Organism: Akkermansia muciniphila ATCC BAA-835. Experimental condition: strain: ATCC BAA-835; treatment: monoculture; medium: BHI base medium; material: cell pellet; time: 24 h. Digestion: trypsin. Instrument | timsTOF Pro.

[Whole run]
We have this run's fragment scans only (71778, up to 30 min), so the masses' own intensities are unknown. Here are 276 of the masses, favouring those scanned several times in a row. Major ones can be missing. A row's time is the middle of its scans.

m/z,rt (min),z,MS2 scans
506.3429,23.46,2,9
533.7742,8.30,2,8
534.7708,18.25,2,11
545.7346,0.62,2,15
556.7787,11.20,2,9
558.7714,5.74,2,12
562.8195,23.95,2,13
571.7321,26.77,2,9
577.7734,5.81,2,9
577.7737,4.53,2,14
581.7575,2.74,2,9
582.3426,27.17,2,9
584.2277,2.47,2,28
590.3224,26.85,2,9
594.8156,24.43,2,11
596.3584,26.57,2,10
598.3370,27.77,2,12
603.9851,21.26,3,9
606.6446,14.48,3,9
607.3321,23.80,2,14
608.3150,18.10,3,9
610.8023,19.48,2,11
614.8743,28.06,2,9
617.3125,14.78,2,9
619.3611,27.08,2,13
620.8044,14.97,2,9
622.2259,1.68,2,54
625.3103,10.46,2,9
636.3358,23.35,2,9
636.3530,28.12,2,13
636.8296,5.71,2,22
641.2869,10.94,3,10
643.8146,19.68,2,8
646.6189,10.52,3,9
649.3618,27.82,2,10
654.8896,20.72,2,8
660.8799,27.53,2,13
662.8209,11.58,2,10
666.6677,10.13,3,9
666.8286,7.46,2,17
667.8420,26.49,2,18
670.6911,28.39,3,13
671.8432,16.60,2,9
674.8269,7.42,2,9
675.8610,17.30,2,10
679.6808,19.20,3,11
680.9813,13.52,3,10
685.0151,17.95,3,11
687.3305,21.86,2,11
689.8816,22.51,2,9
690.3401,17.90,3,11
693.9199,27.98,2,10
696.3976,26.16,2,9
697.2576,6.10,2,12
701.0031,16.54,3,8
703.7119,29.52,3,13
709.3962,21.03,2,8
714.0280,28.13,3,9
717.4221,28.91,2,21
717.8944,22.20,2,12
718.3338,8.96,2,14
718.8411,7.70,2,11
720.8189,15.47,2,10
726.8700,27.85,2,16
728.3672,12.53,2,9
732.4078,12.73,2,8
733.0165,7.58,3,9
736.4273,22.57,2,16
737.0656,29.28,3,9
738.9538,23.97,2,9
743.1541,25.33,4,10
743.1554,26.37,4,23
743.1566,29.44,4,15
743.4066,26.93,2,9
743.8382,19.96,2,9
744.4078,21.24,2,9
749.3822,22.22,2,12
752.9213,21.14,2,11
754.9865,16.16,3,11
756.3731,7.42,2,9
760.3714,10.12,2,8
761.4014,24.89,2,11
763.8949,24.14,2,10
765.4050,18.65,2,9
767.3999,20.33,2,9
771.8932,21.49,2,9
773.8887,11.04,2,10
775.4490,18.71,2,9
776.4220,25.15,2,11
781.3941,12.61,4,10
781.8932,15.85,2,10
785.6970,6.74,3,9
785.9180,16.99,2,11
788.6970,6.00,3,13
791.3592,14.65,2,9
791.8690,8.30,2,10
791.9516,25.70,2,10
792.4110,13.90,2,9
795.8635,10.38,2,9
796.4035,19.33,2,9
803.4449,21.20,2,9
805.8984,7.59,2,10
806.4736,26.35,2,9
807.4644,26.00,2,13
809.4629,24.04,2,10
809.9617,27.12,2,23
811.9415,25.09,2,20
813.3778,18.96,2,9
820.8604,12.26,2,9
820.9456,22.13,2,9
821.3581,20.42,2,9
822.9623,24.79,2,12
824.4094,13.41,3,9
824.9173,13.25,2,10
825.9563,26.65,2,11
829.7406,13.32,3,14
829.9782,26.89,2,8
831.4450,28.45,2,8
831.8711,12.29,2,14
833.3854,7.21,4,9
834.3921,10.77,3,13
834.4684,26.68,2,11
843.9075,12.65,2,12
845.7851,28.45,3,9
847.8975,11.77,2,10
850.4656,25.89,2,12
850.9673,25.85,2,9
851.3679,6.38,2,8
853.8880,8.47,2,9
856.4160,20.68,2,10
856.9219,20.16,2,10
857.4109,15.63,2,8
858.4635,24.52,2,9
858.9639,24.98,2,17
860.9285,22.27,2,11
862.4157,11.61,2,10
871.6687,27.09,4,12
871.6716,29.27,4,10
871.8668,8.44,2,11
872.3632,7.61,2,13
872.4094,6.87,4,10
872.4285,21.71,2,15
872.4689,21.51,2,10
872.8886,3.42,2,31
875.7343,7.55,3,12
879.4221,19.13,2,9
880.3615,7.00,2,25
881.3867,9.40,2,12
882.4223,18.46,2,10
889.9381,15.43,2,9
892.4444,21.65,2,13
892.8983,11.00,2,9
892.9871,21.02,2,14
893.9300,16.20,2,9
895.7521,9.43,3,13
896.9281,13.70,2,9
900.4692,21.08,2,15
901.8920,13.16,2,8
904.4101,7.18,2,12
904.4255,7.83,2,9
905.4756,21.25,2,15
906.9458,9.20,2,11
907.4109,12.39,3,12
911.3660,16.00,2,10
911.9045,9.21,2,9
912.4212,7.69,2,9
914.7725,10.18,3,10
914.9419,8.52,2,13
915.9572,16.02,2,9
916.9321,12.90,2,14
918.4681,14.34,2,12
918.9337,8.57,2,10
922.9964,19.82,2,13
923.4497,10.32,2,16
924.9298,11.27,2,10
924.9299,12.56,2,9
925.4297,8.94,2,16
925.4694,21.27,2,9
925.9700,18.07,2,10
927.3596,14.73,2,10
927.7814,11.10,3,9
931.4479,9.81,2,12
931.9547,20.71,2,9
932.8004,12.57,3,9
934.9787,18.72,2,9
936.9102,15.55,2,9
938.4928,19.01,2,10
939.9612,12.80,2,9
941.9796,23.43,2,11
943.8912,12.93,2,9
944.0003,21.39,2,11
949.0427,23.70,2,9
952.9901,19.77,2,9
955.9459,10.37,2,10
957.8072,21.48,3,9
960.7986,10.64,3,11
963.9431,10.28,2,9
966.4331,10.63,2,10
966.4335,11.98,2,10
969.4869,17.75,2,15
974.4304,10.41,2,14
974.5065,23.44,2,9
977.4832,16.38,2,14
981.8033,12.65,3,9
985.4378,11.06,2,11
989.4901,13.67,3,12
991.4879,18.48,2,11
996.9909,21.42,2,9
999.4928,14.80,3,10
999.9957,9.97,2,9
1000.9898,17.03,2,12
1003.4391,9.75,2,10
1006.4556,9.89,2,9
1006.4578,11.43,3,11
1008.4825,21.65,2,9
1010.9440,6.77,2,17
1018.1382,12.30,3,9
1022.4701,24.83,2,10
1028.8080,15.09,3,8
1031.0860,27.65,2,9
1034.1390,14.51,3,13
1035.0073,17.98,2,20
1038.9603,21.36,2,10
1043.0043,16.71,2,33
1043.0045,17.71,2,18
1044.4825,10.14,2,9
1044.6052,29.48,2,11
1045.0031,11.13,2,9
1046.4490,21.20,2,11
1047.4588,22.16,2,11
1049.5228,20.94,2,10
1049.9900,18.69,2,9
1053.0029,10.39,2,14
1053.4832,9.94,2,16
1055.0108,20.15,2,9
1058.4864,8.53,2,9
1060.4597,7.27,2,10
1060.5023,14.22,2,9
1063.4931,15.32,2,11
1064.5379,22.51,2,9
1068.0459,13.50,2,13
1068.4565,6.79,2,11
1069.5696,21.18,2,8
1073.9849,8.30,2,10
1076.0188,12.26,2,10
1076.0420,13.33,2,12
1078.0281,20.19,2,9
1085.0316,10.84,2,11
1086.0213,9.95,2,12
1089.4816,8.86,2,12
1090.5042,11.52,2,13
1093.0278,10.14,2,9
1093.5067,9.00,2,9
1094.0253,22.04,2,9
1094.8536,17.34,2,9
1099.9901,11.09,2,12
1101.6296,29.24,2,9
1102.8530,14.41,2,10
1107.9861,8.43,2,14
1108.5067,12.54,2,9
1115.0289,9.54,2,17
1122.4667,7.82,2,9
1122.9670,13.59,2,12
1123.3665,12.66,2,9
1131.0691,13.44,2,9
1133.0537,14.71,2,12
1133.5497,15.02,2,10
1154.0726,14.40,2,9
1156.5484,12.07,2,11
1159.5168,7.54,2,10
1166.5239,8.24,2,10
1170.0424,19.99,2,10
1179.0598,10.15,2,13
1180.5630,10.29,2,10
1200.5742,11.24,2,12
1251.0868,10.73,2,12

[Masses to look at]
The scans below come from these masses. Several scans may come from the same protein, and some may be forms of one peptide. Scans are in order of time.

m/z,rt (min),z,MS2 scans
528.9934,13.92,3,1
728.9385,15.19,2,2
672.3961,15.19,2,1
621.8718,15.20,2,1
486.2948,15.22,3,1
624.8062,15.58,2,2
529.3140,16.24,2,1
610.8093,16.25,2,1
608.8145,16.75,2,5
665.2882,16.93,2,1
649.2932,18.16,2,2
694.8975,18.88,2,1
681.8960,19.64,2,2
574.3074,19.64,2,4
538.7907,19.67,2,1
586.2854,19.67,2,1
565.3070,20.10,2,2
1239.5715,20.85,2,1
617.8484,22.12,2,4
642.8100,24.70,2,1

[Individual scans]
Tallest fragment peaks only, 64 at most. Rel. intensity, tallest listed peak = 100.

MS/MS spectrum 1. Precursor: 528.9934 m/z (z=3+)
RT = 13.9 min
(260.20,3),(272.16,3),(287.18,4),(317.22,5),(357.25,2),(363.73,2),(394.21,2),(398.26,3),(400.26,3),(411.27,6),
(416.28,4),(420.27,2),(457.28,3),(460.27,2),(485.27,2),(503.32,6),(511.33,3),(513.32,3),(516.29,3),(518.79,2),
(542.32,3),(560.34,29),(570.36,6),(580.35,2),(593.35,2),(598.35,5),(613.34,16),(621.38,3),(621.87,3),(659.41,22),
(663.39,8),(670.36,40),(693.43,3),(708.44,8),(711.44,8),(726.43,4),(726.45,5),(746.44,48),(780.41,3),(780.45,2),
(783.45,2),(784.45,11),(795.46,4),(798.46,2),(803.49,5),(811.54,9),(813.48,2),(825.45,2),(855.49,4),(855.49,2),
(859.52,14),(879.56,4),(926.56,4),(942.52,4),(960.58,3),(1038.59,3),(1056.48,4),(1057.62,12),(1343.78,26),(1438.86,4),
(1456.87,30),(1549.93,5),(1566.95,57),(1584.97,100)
Assigned peaks: y2 at 260.20 | y3 at 317.22 | y4 at 416.28 | y5 at 503.32 | y6 at 560.34 | y7 at 659.41 | y8 at 746.44 | y9 at 859.52 | y10 at 960.58 | y11 at 1057.62 | y12 2+ at 593.35 | y13 2+ at 621.87 | y14 at 1343.78 | y15 at 1456.87 | b4 at 400.26 | b7 at 726.45 | b7 2+ at 363.73 | b8 2+ at 420.27 | b9 at 926.56 | b10 2+ at 513.32 | b14 2+ at 663.39 | b15 at 1438.86 | y6-NH3 2+ at 272.16 | b5-NH3 at 511.33 | b7-H2O at 708.44 | b8-H2O 2+ at 411.27 | precursor at 1584.97
Match: KLTGKPTISVGSVGLK 0.99
Source protein: NADH:flavin oxidoreductase/NADH oxidase (Amuc_1951, B2UNP8)
Looks chimeric with: LSALGPGGLNR (2+, m/z 527.80): y5 at 516.29 | y6 at 613.34 | y7 at 670.36 | y8 at 783.45

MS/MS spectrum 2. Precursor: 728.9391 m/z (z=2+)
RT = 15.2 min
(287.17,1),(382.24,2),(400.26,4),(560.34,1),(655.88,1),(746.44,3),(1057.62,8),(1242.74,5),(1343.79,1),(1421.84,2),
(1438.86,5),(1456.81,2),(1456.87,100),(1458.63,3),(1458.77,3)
Relative to scan 1, this peptide measures about 128.09 Da lighter. Shared peaks include scan 1's y6, y8, y11 and y14.
Assigned peaks: y6 at 560.34 | y8 at 746.44 | y11 at 1057.62 | y13 at 1242.74 | y14 at 1343.79 | b4 at 400.26 | b14 2+ at 655.88 | b4-H2O at 382.24 | precursor at 1456.87
Match: LTGKPTISVGSVGLK 0.90
Source protein: NADH:flavin oxidoreductase/NADH oxidase (Amuc_1951, B2UNP8)

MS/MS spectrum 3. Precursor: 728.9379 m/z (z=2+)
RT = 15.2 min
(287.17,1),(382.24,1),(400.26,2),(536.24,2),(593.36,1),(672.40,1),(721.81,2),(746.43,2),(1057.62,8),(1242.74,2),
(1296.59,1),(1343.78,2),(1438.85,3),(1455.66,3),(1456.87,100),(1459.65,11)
The same precursor as scan 2 and at about the same time. Shared peaks include scan 2's b4, y8, y11, y13 and y14.
Assigned peaks: y8 at 746.43 | y11 at 1057.62 | y12 2+ at 593.36 | y13 at 1242.74 | y14 at 1343.78 | y14 2+ at 672.40 | b4 at 400.26 | b4-H2O at 382.24 | precursor at 1456.87
Match: LTGKPTISVGSVGLK 0.90
Source protein: NADH:flavin oxidoreductase/NADH oxidase (Amuc_1951, B2UNP8)

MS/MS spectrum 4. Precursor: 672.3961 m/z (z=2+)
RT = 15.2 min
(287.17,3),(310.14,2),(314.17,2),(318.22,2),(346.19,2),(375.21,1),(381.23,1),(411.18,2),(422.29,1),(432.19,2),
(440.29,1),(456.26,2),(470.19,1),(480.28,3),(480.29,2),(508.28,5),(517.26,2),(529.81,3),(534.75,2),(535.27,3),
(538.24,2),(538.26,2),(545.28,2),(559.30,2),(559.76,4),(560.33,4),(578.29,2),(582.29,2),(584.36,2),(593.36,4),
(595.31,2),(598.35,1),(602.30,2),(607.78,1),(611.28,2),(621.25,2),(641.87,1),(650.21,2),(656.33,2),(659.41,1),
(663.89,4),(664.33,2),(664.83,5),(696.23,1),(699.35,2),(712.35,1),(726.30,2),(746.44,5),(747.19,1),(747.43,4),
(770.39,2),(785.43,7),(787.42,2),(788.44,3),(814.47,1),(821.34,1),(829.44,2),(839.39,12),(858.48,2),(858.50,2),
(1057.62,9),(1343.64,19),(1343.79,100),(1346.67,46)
Relative to scan 3, this peptide measures about 113.08 Da lighter. Recurring here: that scan's y8, y11 and y12 2+. Moved by the same mass: that scan's b4 to 287.17 (b3 here).
Assigned peaks: y6 at 560.33 | y7 at 659.41 | y8 at 746.44 | y11 at 1057.62 | y12 2+ at 593.36 | b3 at 287.17 | b6 at 598.35 | y12-H2O 2+ at 584.36 | precursor-NH3 2+ at 663.89 | precursor at 1343.79
Match: TGKPTISVGSVGLK 0.70
Source protein: NADH:flavin oxidoreductase/NADH oxidase (Amuc_1951, B2UNP8), if the peptide is right

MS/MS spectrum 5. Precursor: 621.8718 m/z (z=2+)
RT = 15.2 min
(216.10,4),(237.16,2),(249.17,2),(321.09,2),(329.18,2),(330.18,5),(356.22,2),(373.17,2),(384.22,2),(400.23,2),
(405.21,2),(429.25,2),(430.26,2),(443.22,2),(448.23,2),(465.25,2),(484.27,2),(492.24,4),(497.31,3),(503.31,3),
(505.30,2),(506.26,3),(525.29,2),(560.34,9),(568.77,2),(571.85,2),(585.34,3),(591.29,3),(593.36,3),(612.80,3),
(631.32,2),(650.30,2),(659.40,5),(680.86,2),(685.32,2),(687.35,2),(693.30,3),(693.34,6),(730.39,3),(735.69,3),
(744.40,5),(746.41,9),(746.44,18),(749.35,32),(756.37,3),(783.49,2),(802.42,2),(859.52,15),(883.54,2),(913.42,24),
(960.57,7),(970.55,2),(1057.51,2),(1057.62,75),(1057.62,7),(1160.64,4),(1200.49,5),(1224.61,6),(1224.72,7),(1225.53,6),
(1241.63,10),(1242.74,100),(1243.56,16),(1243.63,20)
Relative to scan 3, this peptide measures about 214.13 Da lighter. Shared peaks include that scan's y8, y11 and y12 2+.
Assigned peaks: y5 at 503.31 | y6 at 560.34 | y7 at 659.40 | y8 at 746.44 | y9 at 859.52 | y9 2+ at 430.26 | y10 at 960.57 | y11 at 1057.62 | y12 2+ at 593.36 | b4 at 384.22 | b5 at 497.31 | precursor at 1242.74
Match: GKPTISVGSVGLK 0.99
Source protein: NADH:flavin oxidoreductase/NADH oxidase (Amuc_1951, B2UNP8)

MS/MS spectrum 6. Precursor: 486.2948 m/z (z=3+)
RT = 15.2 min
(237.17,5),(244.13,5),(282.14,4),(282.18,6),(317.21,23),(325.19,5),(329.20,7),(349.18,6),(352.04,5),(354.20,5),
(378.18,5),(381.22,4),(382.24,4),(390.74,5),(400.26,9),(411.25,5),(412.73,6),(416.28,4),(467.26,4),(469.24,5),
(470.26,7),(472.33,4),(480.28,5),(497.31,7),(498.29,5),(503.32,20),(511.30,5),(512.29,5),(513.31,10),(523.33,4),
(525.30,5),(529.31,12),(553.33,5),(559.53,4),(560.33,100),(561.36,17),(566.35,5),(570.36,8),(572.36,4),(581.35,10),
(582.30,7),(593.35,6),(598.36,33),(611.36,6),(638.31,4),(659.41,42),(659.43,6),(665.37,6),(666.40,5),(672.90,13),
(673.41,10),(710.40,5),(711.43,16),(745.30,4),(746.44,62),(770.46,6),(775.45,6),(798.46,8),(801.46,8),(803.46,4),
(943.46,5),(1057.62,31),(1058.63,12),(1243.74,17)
Same neutral mass as scan 2, in a different charge state and at about the same time. Recurring here: scan 2's b4, y6, y8 and y11.
Assigned peaks: y3 at 317.21 | y4 at 416.28 | y5 at 503.32 | y6 at 560.33 | y7 at 659.41 | y8 at 746.44 | y11 at 1057.62 | y11 2+ at 529.31 | y12 2+ at 593.35 | b4 at 400.26 | b5 at 497.31 | b6 at 598.36 | b7 at 711.43 | b8 at 798.46 | b4-H2O at 382.24 | b5-NH3 at 480.28 | b8-H2O 2+ at 390.74 | b11-H2O 2+ at 512.29 | a6 at 570.36 | int SVG at 244.13 | int PTISV at 498.29 | y11 M+1 at 1058.63
Match: LTGKPTISVGSVGLK 0.99
Source protein: NADH:flavin oxidoreductase/NADH oxidase (Amuc_1951, B2UNP8)

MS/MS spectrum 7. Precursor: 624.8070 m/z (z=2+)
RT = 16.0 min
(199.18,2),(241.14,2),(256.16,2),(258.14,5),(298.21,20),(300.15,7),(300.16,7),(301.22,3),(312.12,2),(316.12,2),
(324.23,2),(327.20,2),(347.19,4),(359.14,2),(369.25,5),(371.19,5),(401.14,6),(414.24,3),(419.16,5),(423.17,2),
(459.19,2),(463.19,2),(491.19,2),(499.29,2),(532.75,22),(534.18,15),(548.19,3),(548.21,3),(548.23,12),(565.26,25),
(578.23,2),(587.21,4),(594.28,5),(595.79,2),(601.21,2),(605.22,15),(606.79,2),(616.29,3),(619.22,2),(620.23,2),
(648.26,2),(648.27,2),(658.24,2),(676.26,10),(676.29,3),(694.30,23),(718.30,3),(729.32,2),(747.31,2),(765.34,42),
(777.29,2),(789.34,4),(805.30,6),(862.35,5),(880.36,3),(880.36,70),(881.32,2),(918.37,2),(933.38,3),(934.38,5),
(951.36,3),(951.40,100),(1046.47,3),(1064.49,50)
Assigned peaks: y3 at 347.19 | y4 at 565.26 | y5 at 694.30 | y6 at 765.34 | y7 at 880.36 | y8 at 951.40 | y9 at 1064.49 | y9 2+ at 532.75 | b3 at 298.21 | b4 at 369.25 | y2-H2O at 258.14 | y4-NH3 at 548.23 | y5-H2O at 676.29 | y7-H2O at 862.35 | y8-H2O at 933.38 | y8-NH3 at 934.38 | y9-H2O at 1046.47 | precursor-NH3 2+ at 616.29 | int AEW[Dioxidation]-H2O at 401.14 | int AEW[Dioxidation] at 419.16 | int DAEW[Dioxidation] at 534.18 | int EW[Dioxidation]AE at 548.19
Match: ALLADAEW[Dioxidation]AEK 0.90
Source protein: NADH:flavin oxidoreductase/NADH oxidase (Amuc_1951, B2UNP8)

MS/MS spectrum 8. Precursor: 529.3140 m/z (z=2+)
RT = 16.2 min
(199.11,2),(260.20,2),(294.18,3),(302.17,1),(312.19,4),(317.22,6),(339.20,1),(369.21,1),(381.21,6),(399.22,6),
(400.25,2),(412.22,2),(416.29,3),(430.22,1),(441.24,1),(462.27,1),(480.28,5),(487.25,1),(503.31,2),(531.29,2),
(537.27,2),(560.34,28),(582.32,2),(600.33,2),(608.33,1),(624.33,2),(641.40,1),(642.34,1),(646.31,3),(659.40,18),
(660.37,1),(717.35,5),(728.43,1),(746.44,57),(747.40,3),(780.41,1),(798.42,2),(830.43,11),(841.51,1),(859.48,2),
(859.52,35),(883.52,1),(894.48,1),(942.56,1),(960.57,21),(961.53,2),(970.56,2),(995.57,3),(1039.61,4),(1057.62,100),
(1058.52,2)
Against scan 5, this peptide measures about 185.12 Da lighter. Recurring here: scan 5's y5, y6, y7, y8, y9 and y10. Moved by the same mass: scan 5's b4 to 199.11 (b2 here), b5 to 312.19 (b3 here).
Assigned peaks: y2 at 260.20 | y3 at 317.22 | y4 at 416.29 | y5 at 503.31 | y6 at 560.34 | y7 at 659.40 | y8 at 746.44 | y9 at 859.52 | y10 at 960.57 | b2 at 199.11 | b3 at 312.19 | b4 at 399.22 | b7 at 642.34 | b9 at 798.42 | y7-H2O at 641.40 | y8-H2O at 728.43 | y9-H2O at 841.51 | y10-H2O at 942.56 | b3-H2O at 294.18 | b4-H2O at 381.21 | b5-H2O at 480.28 | b7-H2O at 624.33 | b9-H2O at 780.41 | precursor at 1057.62 | int TIS at 302.17
Match: PTISVGSVGLK 0.99
Source protein: NADH:flavin oxidoreductase/NADH oxidase (Amuc_1951, B2UNP8)

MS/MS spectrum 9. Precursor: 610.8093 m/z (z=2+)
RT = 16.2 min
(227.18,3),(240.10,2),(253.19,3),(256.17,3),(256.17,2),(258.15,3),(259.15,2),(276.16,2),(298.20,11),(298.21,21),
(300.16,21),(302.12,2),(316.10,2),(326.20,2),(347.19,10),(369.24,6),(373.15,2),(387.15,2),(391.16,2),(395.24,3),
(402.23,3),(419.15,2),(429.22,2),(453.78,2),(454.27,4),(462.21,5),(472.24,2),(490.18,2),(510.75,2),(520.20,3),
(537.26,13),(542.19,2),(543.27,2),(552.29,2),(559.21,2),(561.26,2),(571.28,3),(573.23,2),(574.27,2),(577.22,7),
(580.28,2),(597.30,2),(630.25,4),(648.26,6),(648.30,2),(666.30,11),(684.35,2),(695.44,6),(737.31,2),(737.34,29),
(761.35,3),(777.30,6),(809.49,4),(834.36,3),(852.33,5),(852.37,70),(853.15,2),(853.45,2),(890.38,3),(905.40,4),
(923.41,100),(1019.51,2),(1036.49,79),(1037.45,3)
Against scan 7, the neutral mass is about 28.00 Da lighter. Shared peaks include that scan's b3, b4 and y3. Shifted by that mass: that scan's y4 to 537.26, y5 to 666.30, y6 to 737.34, y7 to 852.37, y8 to 923.41.
Assigned peaks: y2 at 276.16 | y3 at 347.19 | y4 at 537.26 | y5 at 666.30 | y6 at 737.34 | y7 at 852.37 | y8 at 923.41 | y8 2+ at 462.21 | y9 at 1036.49 | b3 at 298.21 | b4 at 369.24 | b7 at 684.35 | y5-H2O at 648.30 | y7-H2O at 834.36 | y8-H2O at 905.40 | int AEW[Trp->Kynurenin]-H2O at 373.15 | int ADAE at 387.15 | int AEW[Trp->Kynurenin] at 391.16 | int EW[Trp->Kynurenin]AE at 520.20
Match: ALLADAEW[Trp->Kynurenin]AEK 0.90
Source protein: NADH:flavin oxidoreductase/NADH oxidase (Amuc_1951, B2UNP8)

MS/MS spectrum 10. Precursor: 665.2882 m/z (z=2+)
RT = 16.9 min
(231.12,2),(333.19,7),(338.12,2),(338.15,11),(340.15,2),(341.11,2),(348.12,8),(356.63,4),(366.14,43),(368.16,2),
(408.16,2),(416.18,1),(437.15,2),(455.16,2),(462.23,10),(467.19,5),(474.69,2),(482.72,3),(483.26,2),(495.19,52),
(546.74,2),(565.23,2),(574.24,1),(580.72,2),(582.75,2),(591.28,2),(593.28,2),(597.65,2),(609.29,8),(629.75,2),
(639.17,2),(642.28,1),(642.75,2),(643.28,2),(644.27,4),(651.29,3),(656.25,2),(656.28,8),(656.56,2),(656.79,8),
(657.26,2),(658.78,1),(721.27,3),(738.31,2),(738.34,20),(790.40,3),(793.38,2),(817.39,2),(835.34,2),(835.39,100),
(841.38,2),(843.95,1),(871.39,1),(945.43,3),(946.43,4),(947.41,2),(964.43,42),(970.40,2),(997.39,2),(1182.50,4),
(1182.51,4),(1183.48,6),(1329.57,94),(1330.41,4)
Assigned peaks: y3 at 333.19 | y4 at 462.23 | y5 at 609.29 | y6 at 738.34 | y7 at 835.39 | y8 at 964.43 | y8 2+ at 482.72 | y9 at 1182.51 | b2 at 366.14 | b3 at 495.19 | b5 at 721.27 | b7 at 997.39 | y5-H2O at 591.28 | y7-H2O at 817.39 | y8-H2O at 946.43 | y8-NH3 at 947.41 | y9-H2O 2+ at 582.75 | a2 at 338.15 | a3 at 467.19 | precursor-H2O 2+ at 656.28 | precursor-NH3 2+ at 656.79 | precursor at 1329.57 | int W[Dioxidation]E at 348.12
Match: FW[Dioxidation]EPEFEGTR 0.90
Source protein: NADH:flavin oxidoreductase/NADH oxidase (Amuc_1951, B2UNP8)

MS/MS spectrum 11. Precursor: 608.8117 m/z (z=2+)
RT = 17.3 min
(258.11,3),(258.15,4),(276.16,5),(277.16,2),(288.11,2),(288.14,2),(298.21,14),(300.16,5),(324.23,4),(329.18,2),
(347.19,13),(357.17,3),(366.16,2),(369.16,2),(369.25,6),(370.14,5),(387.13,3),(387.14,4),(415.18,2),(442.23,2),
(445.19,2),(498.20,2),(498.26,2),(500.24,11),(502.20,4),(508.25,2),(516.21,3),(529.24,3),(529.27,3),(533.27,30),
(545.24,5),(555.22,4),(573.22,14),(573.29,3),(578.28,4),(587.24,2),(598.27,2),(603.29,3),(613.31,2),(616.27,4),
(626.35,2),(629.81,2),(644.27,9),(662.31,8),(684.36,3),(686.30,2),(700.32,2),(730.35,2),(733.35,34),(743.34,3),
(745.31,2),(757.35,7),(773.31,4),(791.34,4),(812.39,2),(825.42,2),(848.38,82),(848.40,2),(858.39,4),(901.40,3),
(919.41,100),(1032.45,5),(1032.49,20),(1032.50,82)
Compared with scan 9, this peptide measures about 4.00 Da lighter. Recurring here: scan 9's b3, b4, b7, y2 and y3. Shifted by that mass: scan 9's y4 to 533.27, y5 to 662.31, y6 to 733.35, y7 to 848.38, y8 to 919.41.
Assigned peaks: y2 at 276.16 | y3 at 347.19 | y4 at 533.27 | y5 at 662.31 | y6 at 733.35 | y7 at 848.38 | y8 at 919.41 | y9 at 1032.50 | y10 2+ at 573.29 | b3 at 298.21 | b4 at 369.25 | b7 at 684.36 | y2-H2O at 258.15 | y3-H2O at 329.18 | y8-H2O at 901.40 | y9-NH3 2+ at 508.25 | int ADA at 258.11 | int LAD at 300.16 | int EWAE at 516.21
Match: ALLADAEWAEK 0.99
Source protein: NADH:flavin oxidoreductase/NADH oxidase (Amuc_1951, B2UNP8)

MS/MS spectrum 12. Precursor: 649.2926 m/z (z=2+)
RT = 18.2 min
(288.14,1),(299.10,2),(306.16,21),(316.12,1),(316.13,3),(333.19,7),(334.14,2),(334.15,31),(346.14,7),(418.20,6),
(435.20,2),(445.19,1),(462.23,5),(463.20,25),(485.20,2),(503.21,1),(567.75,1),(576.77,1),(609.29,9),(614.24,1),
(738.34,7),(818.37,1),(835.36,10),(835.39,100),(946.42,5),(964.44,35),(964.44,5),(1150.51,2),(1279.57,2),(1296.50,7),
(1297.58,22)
Relative to scan 10, the neutral mass is about 31.99 Da lighter. The peaks in common include that scan's y3, y4, y5, y6, y7 and y8. Shifted by that mass: that scan's b2 to 334.15, b3 to 463.20, y9 to 1150.51.
Assigned peaks: y3 at 333.19 | y4 at 462.23 | y5 at 609.29 | y6 at 738.34 | y7 at 835.39 | y7 2+ at 418.20 | y8 at 964.44 | y9 at 1150.51 | b2 at 334.15 | b3 at 463.20 | y8-H2O at 946.42 | b3-H2O at 445.19 | a2 at 306.16 | a3 at 435.20 | precursor at 1297.58 | int WE at 316.13 | int FEG at 334.14 | int EPEF at 503.21
Match: FWEPEFEGTR 0.99
Source protein: NADH:flavin oxidoreductase/NADH oxidase (Amuc_1951, B2UNP8)

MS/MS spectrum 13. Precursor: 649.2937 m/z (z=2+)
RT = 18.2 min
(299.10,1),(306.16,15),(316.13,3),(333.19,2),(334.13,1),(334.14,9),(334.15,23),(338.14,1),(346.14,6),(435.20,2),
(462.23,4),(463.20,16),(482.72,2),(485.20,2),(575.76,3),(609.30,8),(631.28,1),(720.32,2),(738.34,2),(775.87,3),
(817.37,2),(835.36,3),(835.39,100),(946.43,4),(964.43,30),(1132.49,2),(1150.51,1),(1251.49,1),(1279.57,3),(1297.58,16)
The same precursor as scan 12 and at about the same time. Shared peaks include scan 12's b3, y3, y4, y5, y6, y7, y8 and y9.
Assigned peaks: y3 at 333.19 | y4 at 462.23 | y5 at 609.30 | y6 at 738.34 | y7 at 835.39 | y8 at 964.43 | y8 2+ at 482.72 | y9 at 1150.51 | y9 2+ at 575.76 | b2 at 334.15 | b3 at 463.20 | y6-H2O at 720.32 | y8-H2O at 946.43 | a2 at 306.16 | a3 at 435.20 | precursor at 1297.58 | int WE at 316.13
Match: FWEPEFEGTR 0.99
Source protein: NADH:flavin oxidoreductase/NADH oxidase (Amuc_1951, B2UNP8)

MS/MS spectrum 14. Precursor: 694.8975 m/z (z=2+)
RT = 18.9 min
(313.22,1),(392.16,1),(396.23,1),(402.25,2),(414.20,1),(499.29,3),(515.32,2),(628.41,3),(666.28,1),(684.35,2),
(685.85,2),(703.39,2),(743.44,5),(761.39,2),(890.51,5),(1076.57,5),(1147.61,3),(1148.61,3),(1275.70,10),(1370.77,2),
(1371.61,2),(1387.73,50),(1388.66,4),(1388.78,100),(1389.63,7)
Assigned peaks: y6 at 628.41 | y7 at 743.44 | y8 at 890.51 | y10 at 1076.57 | y11 at 1147.61 | y12 at 1275.70 | b3 at 313.22 | b5 at 499.29 | b7 at 761.39 | precursor at 1388.78 | y11 M+1 at 1148.61
Match: LKAGEFDLIAVGR 0.99
Source protein: NADH:flavin oxidoreductase/NADH oxidase (Amuc_1951, B2UNP8)

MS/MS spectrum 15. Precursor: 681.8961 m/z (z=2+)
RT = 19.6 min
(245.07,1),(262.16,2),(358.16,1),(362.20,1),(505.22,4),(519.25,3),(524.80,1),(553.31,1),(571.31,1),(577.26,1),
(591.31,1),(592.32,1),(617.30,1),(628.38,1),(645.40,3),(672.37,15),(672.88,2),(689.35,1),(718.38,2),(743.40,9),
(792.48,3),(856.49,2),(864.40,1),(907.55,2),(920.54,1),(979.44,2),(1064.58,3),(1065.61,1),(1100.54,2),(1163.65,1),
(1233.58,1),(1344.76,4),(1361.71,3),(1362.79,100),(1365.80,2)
Assigned peaks: y5 at 645.40 | y6 at 792.48 | y7 at 920.54 | y9 at 1064.58 | y10 at 1163.65 | b6 at 571.31 | b7 at 718.38 | y5-NH3 at 628.38 | b6-H2O at 553.31 | precursor-H2O 2+ at 672.88 | precursor at 1362.79
Match: KAVGSQFPIIFR 0.90
Source protein: NADH:flavin oxidoreductase/NADH oxidase (Amuc_1951, B2UNP8)

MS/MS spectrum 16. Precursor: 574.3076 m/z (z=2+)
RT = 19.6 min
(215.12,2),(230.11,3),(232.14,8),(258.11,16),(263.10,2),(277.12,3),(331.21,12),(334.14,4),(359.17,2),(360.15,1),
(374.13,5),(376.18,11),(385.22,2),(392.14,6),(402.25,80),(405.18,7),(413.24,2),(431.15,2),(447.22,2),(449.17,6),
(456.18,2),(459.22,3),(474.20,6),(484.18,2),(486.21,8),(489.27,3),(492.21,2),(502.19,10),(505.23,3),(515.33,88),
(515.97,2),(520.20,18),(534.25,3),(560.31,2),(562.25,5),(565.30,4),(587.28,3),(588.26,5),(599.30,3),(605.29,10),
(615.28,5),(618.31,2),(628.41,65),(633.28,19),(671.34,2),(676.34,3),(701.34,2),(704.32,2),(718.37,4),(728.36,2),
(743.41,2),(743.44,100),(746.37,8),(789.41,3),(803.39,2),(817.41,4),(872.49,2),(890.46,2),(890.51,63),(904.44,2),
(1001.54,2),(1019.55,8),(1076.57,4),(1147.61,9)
Compared with scan 14, this peptide measures about 241.18 Da lighter. Shared peaks include scan 14's y6, y7, y8 and y10. Shifted by that mass: scan 14's b5 to 258.11 (b3 here), b7 to 520.20 (b5 here).
Assigned peaks: y2 at 232.14 | y3 at 331.21 | y4 at 402.25 | y5 at 515.33 | y6 at 628.41 | y7 at 743.44 | y8 at 890.51 | y9 at 1019.55 | y10 at 1076.57 | b3 at 258.11 | b4 at 405.18 | b5 at 520.20 | b6 at 633.28 | b7 at 746.37 | b8 at 817.41 | y2-NH3 at 215.12 | y4-NH3 at 385.22 | y8-H2O at 872.49 | y9-H2O at 1001.54 | b5-H2O at 502.19 | b6-H2O at 615.28 | b7-H2O at 728.36 | a3 at 230.11 | a5 at 492.21 | a6 at 605.29 | a7 at 718.37 | a8 at 789.41 | precursor-H2O 2+ at 565.30 | precursor at 1147.61 | int FD at 263.10 | int EF at 277.12 | int GEF at 334.14 | int EFD-H2O at 374.13 | int EFD at 392.14 | int DLIA at 413.24 | int GEFD at 449.17 | int FDLI at 489.27 | int EFDL at 505.23
Match: AGEFDLIAVGR 0.99
Source protein: NADH:flavin oxidoreductase/NADH oxidase (Amuc_1951, B2UNP8)

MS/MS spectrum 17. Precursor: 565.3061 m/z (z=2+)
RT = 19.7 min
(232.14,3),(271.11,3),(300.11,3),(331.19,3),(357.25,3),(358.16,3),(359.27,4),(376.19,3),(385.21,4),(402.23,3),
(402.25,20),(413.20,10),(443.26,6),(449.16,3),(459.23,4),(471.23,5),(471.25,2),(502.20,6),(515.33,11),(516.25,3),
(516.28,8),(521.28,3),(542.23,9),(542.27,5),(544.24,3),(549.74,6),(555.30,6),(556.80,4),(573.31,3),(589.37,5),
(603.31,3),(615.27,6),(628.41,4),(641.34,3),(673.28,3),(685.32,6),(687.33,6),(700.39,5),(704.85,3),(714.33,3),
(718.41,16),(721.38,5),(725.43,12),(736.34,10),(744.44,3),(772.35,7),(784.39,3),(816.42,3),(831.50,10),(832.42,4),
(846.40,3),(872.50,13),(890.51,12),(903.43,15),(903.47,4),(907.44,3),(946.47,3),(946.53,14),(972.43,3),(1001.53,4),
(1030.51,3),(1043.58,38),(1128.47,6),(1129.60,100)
Compared with scan 16, the neutral mass is about 18.00 Da lighter. Recurring here: scan 16's y2, y4, y5 and y6. Shifted by that mass: scan 16's b5 to 502.20, b6 to 615.27, y7 to 725.43, y8 to 872.50, y9 to 1001.53.
Assigned peaks: y2 at 232.14 | y4 at 402.25 | y5 at 515.33 | y6 at 628.41 | y7 at 725.43 | y8 at 872.50 | y9 at 1001.53 | b5 at 502.20 | b6 at 615.27 | y10-NH3 2+ at 521.28 | precursor-NH3 2+ at 556.80 | precursor at 1129.60
Match: AGEFD[Dehydrated]LIAVGR 0.90
Source protein: NADH:flavin oxidoreductase/NADH oxidase (Amuc_1951, B2UNP8)

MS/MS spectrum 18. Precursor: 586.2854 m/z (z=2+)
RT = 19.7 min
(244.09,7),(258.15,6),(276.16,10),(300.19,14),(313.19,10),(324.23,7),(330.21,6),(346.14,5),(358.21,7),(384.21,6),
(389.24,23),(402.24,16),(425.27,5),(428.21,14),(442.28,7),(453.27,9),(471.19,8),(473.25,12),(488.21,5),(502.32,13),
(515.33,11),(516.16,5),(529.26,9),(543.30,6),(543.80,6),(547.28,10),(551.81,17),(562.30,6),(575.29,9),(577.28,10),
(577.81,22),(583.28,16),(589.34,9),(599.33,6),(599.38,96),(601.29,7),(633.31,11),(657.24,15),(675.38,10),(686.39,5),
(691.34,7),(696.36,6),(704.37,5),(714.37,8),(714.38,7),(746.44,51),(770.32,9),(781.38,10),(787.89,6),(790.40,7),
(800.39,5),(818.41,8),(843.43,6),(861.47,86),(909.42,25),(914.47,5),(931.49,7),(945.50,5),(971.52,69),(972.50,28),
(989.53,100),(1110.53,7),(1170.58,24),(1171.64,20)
Assigned peaks: y4 at 402.24 | y5 at 515.33 | y7 2+ at 384.21 | y8 at 914.47 | b6 at 657.24 | b7 at 770.32 | precursor-H2O 2+ at 577.28
Match: AGEFDLIAVGR + an aluminium ion in place of three protons (+23.958 Da) (site open) 0.40
Source protein: NADH:flavin oxidoreductase/NADH oxidase (Amuc_1951, B2UNP8), if the peptide is right

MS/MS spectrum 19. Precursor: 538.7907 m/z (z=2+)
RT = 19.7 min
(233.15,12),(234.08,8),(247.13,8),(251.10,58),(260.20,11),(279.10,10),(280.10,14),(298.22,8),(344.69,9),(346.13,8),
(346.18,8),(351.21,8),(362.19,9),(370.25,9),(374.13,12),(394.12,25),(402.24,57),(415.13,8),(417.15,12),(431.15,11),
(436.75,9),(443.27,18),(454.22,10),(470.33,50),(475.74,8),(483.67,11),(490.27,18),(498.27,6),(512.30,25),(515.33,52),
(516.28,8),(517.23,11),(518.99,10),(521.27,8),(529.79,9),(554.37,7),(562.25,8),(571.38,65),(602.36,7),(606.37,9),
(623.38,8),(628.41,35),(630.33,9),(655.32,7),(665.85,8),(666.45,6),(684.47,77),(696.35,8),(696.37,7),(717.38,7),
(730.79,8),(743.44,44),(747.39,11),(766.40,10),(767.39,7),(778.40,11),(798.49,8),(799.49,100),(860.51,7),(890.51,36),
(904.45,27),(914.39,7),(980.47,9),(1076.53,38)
Against scan 16, this peptide measures about 71.03 Da lighter. Recurring here: scan 16's y4, y5, y6, y7 and y8. Moved by the same mass: scan 16's b6 to 562.25 (b5 here).
Assigned peaks: y4 at 402.24 | y5 at 515.33 | y6 at 628.41 | y7 at 743.44 | y8 at 890.51 | b5 at 562.25 | y8-H2O 2+ at 436.75 | b4-H2O at 431.15 | precursor-H2O 2+ at 529.79
Match: GEFDLIAVGR 0.99
Source protein: NADH:flavin oxidoreductase/NADH oxidase (Amuc_1951, B2UNP8)

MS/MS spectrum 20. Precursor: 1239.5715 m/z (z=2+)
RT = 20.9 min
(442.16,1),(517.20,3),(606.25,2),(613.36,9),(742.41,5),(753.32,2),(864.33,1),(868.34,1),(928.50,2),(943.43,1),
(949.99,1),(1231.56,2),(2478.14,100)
Assigned peaks: y5 at 613.36 | y6 at 742.41 | y8 at 928.50 | b6 at 606.25 | b7 at 753.32 | b8 at 868.34 | b5-H2O at 517.20 | precursor at 2478.14
Match: GDFTNAFDGGPEAEAASVEPLVER 0.90
Source protein: NADH:flavin oxidoreductase/NADH oxidase (Amuc_1951, B2UNP8)

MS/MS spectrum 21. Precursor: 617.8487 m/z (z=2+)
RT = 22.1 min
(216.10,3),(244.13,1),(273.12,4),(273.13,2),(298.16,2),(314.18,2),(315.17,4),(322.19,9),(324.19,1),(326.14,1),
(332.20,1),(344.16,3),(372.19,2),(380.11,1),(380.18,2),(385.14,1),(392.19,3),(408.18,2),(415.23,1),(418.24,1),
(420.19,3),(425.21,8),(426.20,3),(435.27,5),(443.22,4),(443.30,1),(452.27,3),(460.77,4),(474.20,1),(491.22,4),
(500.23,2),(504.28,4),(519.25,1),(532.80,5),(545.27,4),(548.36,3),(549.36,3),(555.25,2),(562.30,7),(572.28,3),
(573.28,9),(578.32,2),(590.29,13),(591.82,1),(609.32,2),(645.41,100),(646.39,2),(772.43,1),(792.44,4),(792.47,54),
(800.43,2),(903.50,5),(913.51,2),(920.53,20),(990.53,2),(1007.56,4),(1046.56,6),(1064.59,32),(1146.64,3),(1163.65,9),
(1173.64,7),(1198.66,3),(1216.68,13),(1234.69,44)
Against scan 15, the neutral mass is about 128.09 Da lighter. Shared peaks include that scan's y5, y6, y7, y9 and y10. Moved by the same mass: scan 15's b6 to 443.22 (b5 here), b7 to 590.29 (b6 here).
Assigned peaks: y2 at 322.19 | y3 at 435.27 | y4 at 548.36 | y5 at 645.41 | y6 at 792.47 | y7 at 920.53 | y7 2+ at 460.77 | y8 at 1007.56 | y8 2+ at 504.28 | y9 at 1064.59 | y9 2+ at 532.80 | y10 at 1163.65 | b4 at 315.17 | b5 at 443.22 | b6 at 590.29 | b8 at 800.43 | b9 at 913.51 | y3-NH3 at 418.24 | y7-NH3 at 903.50 | y8-NH3 at 990.53 | y9-H2O at 1046.56 | y10-NH3 at 1146.64 | b5-H2O at 425.21 | b5-NH3 at 426.20 | b6-H2O at 572.28 | a5 at 415.23 | a6 at 562.30 | a8 at 772.43 | precursor at 1234.69 | int VGS at 244.13 | int GSQ at 273.12 | int VGSQ at 372.19 | int GSQF at 420.19
Match: AVGSQFPIIFR 0.99
Source protein: NADH:flavin oxidoreductase/NADH oxidase (Amuc_1951, B2UNP8)

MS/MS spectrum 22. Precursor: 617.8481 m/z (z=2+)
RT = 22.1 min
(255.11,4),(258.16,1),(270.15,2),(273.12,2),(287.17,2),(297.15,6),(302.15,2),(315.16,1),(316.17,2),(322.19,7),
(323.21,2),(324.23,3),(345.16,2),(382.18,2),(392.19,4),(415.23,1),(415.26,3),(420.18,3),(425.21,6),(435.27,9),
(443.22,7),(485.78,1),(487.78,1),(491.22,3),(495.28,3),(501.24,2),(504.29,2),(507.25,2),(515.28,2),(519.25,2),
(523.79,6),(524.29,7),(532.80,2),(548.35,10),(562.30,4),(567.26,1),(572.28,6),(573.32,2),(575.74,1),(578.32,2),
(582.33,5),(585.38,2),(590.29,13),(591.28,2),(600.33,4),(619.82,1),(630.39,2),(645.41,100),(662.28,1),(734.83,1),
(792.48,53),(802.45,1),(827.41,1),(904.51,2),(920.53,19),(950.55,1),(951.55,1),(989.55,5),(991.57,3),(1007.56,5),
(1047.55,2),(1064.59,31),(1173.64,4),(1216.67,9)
The same precursor as scan 21 and at about the same time. The peaks in common include that scan's y4, y5, y6, y7, y8, y8 2+, y9 and y9 2+.
Assigned peaks: y2 at 322.19 | y3 at 435.27 | y4 at 548.35 | y5 at 645.41 | y5 2+ at 323.21 | y6 at 792.48 | y7 at 920.53 | y8 at 1007.56 | y8 2+ at 504.29 | y9 at 1064.59 | y9 2+ at 532.80 | y10 2+ at 582.33 | b4 at 315.16 | b5 at 443.22 | b6 at 590.29 | y8-H2O at 989.55 | y8-H2O 2+ at 495.28 | y9-NH3 at 1047.55 | y9-H2O 2+ at 523.79 | y9-NH3 2+ at 524.29 | y10-H2O 2+ at 573.32 | b4-H2O at 297.15 | b5-H2O at 425.21 | b6-H2O at 572.28 | a4 at 287.17 | a5 at 415.23 | a6 at 562.30 | int GSQ-H2O at 255.11 | int GSQ at 273.12 | int PII at 324.23
Match: AVGSQFPIIFR 0.99
Source protein: NADH:flavin oxidoreductase/NADH oxidase (Amuc_1951, B2UNP8)

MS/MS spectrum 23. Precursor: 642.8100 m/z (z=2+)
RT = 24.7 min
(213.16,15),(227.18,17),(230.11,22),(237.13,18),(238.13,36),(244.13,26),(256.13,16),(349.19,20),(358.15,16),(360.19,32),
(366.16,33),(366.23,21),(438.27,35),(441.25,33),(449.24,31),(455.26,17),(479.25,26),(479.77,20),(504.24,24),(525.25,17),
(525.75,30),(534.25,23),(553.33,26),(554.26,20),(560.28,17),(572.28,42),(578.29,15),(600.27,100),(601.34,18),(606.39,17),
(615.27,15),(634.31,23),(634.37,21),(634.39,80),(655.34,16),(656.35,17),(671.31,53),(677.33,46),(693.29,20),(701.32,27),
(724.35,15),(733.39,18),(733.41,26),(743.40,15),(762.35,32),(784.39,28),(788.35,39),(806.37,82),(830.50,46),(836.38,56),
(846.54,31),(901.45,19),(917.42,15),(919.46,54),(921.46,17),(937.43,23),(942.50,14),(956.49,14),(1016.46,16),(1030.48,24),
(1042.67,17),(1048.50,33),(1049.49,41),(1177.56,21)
Assigned peaks: y3 at 366.16 | y4 at 479.25 | y7 at 836.38 | y8 at 937.43 | b4 at 449.24 | b6 at 677.33 | b7 at 806.37 | b8 at 919.46 | b9 at 1048.50 | b7-H2O at 788.35 | b8-H2O at 901.45 | b9-H2O at 1030.48 | precursor-NH3 2+ at 634.31 | int PMELE at 600.27 | b9 M+1 at 1049.49
Match: LAYTPMELEAF 0.99
Source protein: NADH:flavin oxidoreductase/NADH oxidase (Amuc_1951, B2UNP8)

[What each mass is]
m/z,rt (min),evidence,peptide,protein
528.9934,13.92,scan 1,KLTGKPTISVGSVGLK,NADH:flavin oxidoreductase/NADH oxidase (B2UNP8)
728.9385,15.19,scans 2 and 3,LTGKPTISVGSVGLK,NADH:flavin oxidoreductase/NADH oxidase (B2UNP8)
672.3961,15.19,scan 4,TGKPTISVGSVGLK (uncertain),"NADH:flavin oxidoreductase/NADH oxidase (B2UNP8), if the peptide is right"
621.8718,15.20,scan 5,GKPTISVGSVGLK,NADH:flavin oxidoreductase/NADH oxidase (B2UNP8)
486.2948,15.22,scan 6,LTGKPTISVGSVGLK,NADH:flavin oxidoreductase/NADH oxidase (B2UNP8)
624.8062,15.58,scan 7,ALLADAEW[Dioxidation]AEK,NADH:flavin oxidoreductase/NADH oxidase (B2UNP8)
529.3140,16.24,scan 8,PTISVGSVGLK,NADH:flavin oxidoreductase/NADH oxidase (B2UNP8)
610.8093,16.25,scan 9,ALLADAEW[Trp->Kynurenin]AEK,NADH:flavin oxidoreductase/NADH oxidase (B2UNP8)
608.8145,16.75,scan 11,ALLADAEWAEK,NADH:flavin oxidoreductase/NADH oxidase (B2UNP8)
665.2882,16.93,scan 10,FW[Dioxidation]EPEFEGTR,NADH:flavin oxidoreductase/NADH oxidase (B2UNP8)
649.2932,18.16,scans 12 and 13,FWEPEFEGTR,NADH:flavin oxidoreductase/NADH oxidase (B2UNP8)
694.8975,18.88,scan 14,LKAGEFDLIAVGR,NADH:flavin oxidoreductase/NADH oxidase (B2UNP8)
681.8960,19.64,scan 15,KAVGSQFPIIFR,NADH:flavin oxidoreductase/NADH oxidase (B2UNP8)
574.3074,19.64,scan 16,AGEFDLIAVGR,NADH:flavin oxidoreductase/NADH oxidase (B2UNP8)
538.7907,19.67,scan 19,GEFDLIAVGR,NADH:flavin oxidoreductase/NADH oxidase (B2UNP8)
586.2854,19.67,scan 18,AGEFDLIAVGR + an aluminium ion in place of three protons (+23.958 Da) (site open) (only a guess),"NADH:flavin oxidoreductase/NADH oxidase (B2UNP8), if the peptide is right"
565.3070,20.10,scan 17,AGEFD[Dehydrated]LIAVGR,NADH:flavin oxidoreductase/NADH oxidase (B2UNP8)
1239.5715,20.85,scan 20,GDFTNAFDGGPEAEAASVEPLVER,NADH:flavin oxidoreductase/NADH oxidase (B2UNP8)
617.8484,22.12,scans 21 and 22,AVGSQFPIIFR,NADH:flavin oxidoreductase/NADH oxidase (B2UNP8)
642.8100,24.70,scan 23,LAYTPMELEAF,NADH:flavin oxidoreductase/NADH oxidase (B2UNP8)

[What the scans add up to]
- Scans 1, 2, 3, 5, 6, 7, 8, 9, 10, 11, 12, 13, 14, 15, 16, 17, 19, 20, 21, 22 and 23: 13 peptides of NADH:flavin oxidoreductase/NADH oxidase (Amuc_1951, B2UNP8). These scans cover residues 212-223, 236-246, 265-274 and 283-346 of its 367 residues. Scans 4 and 18 may belong here too.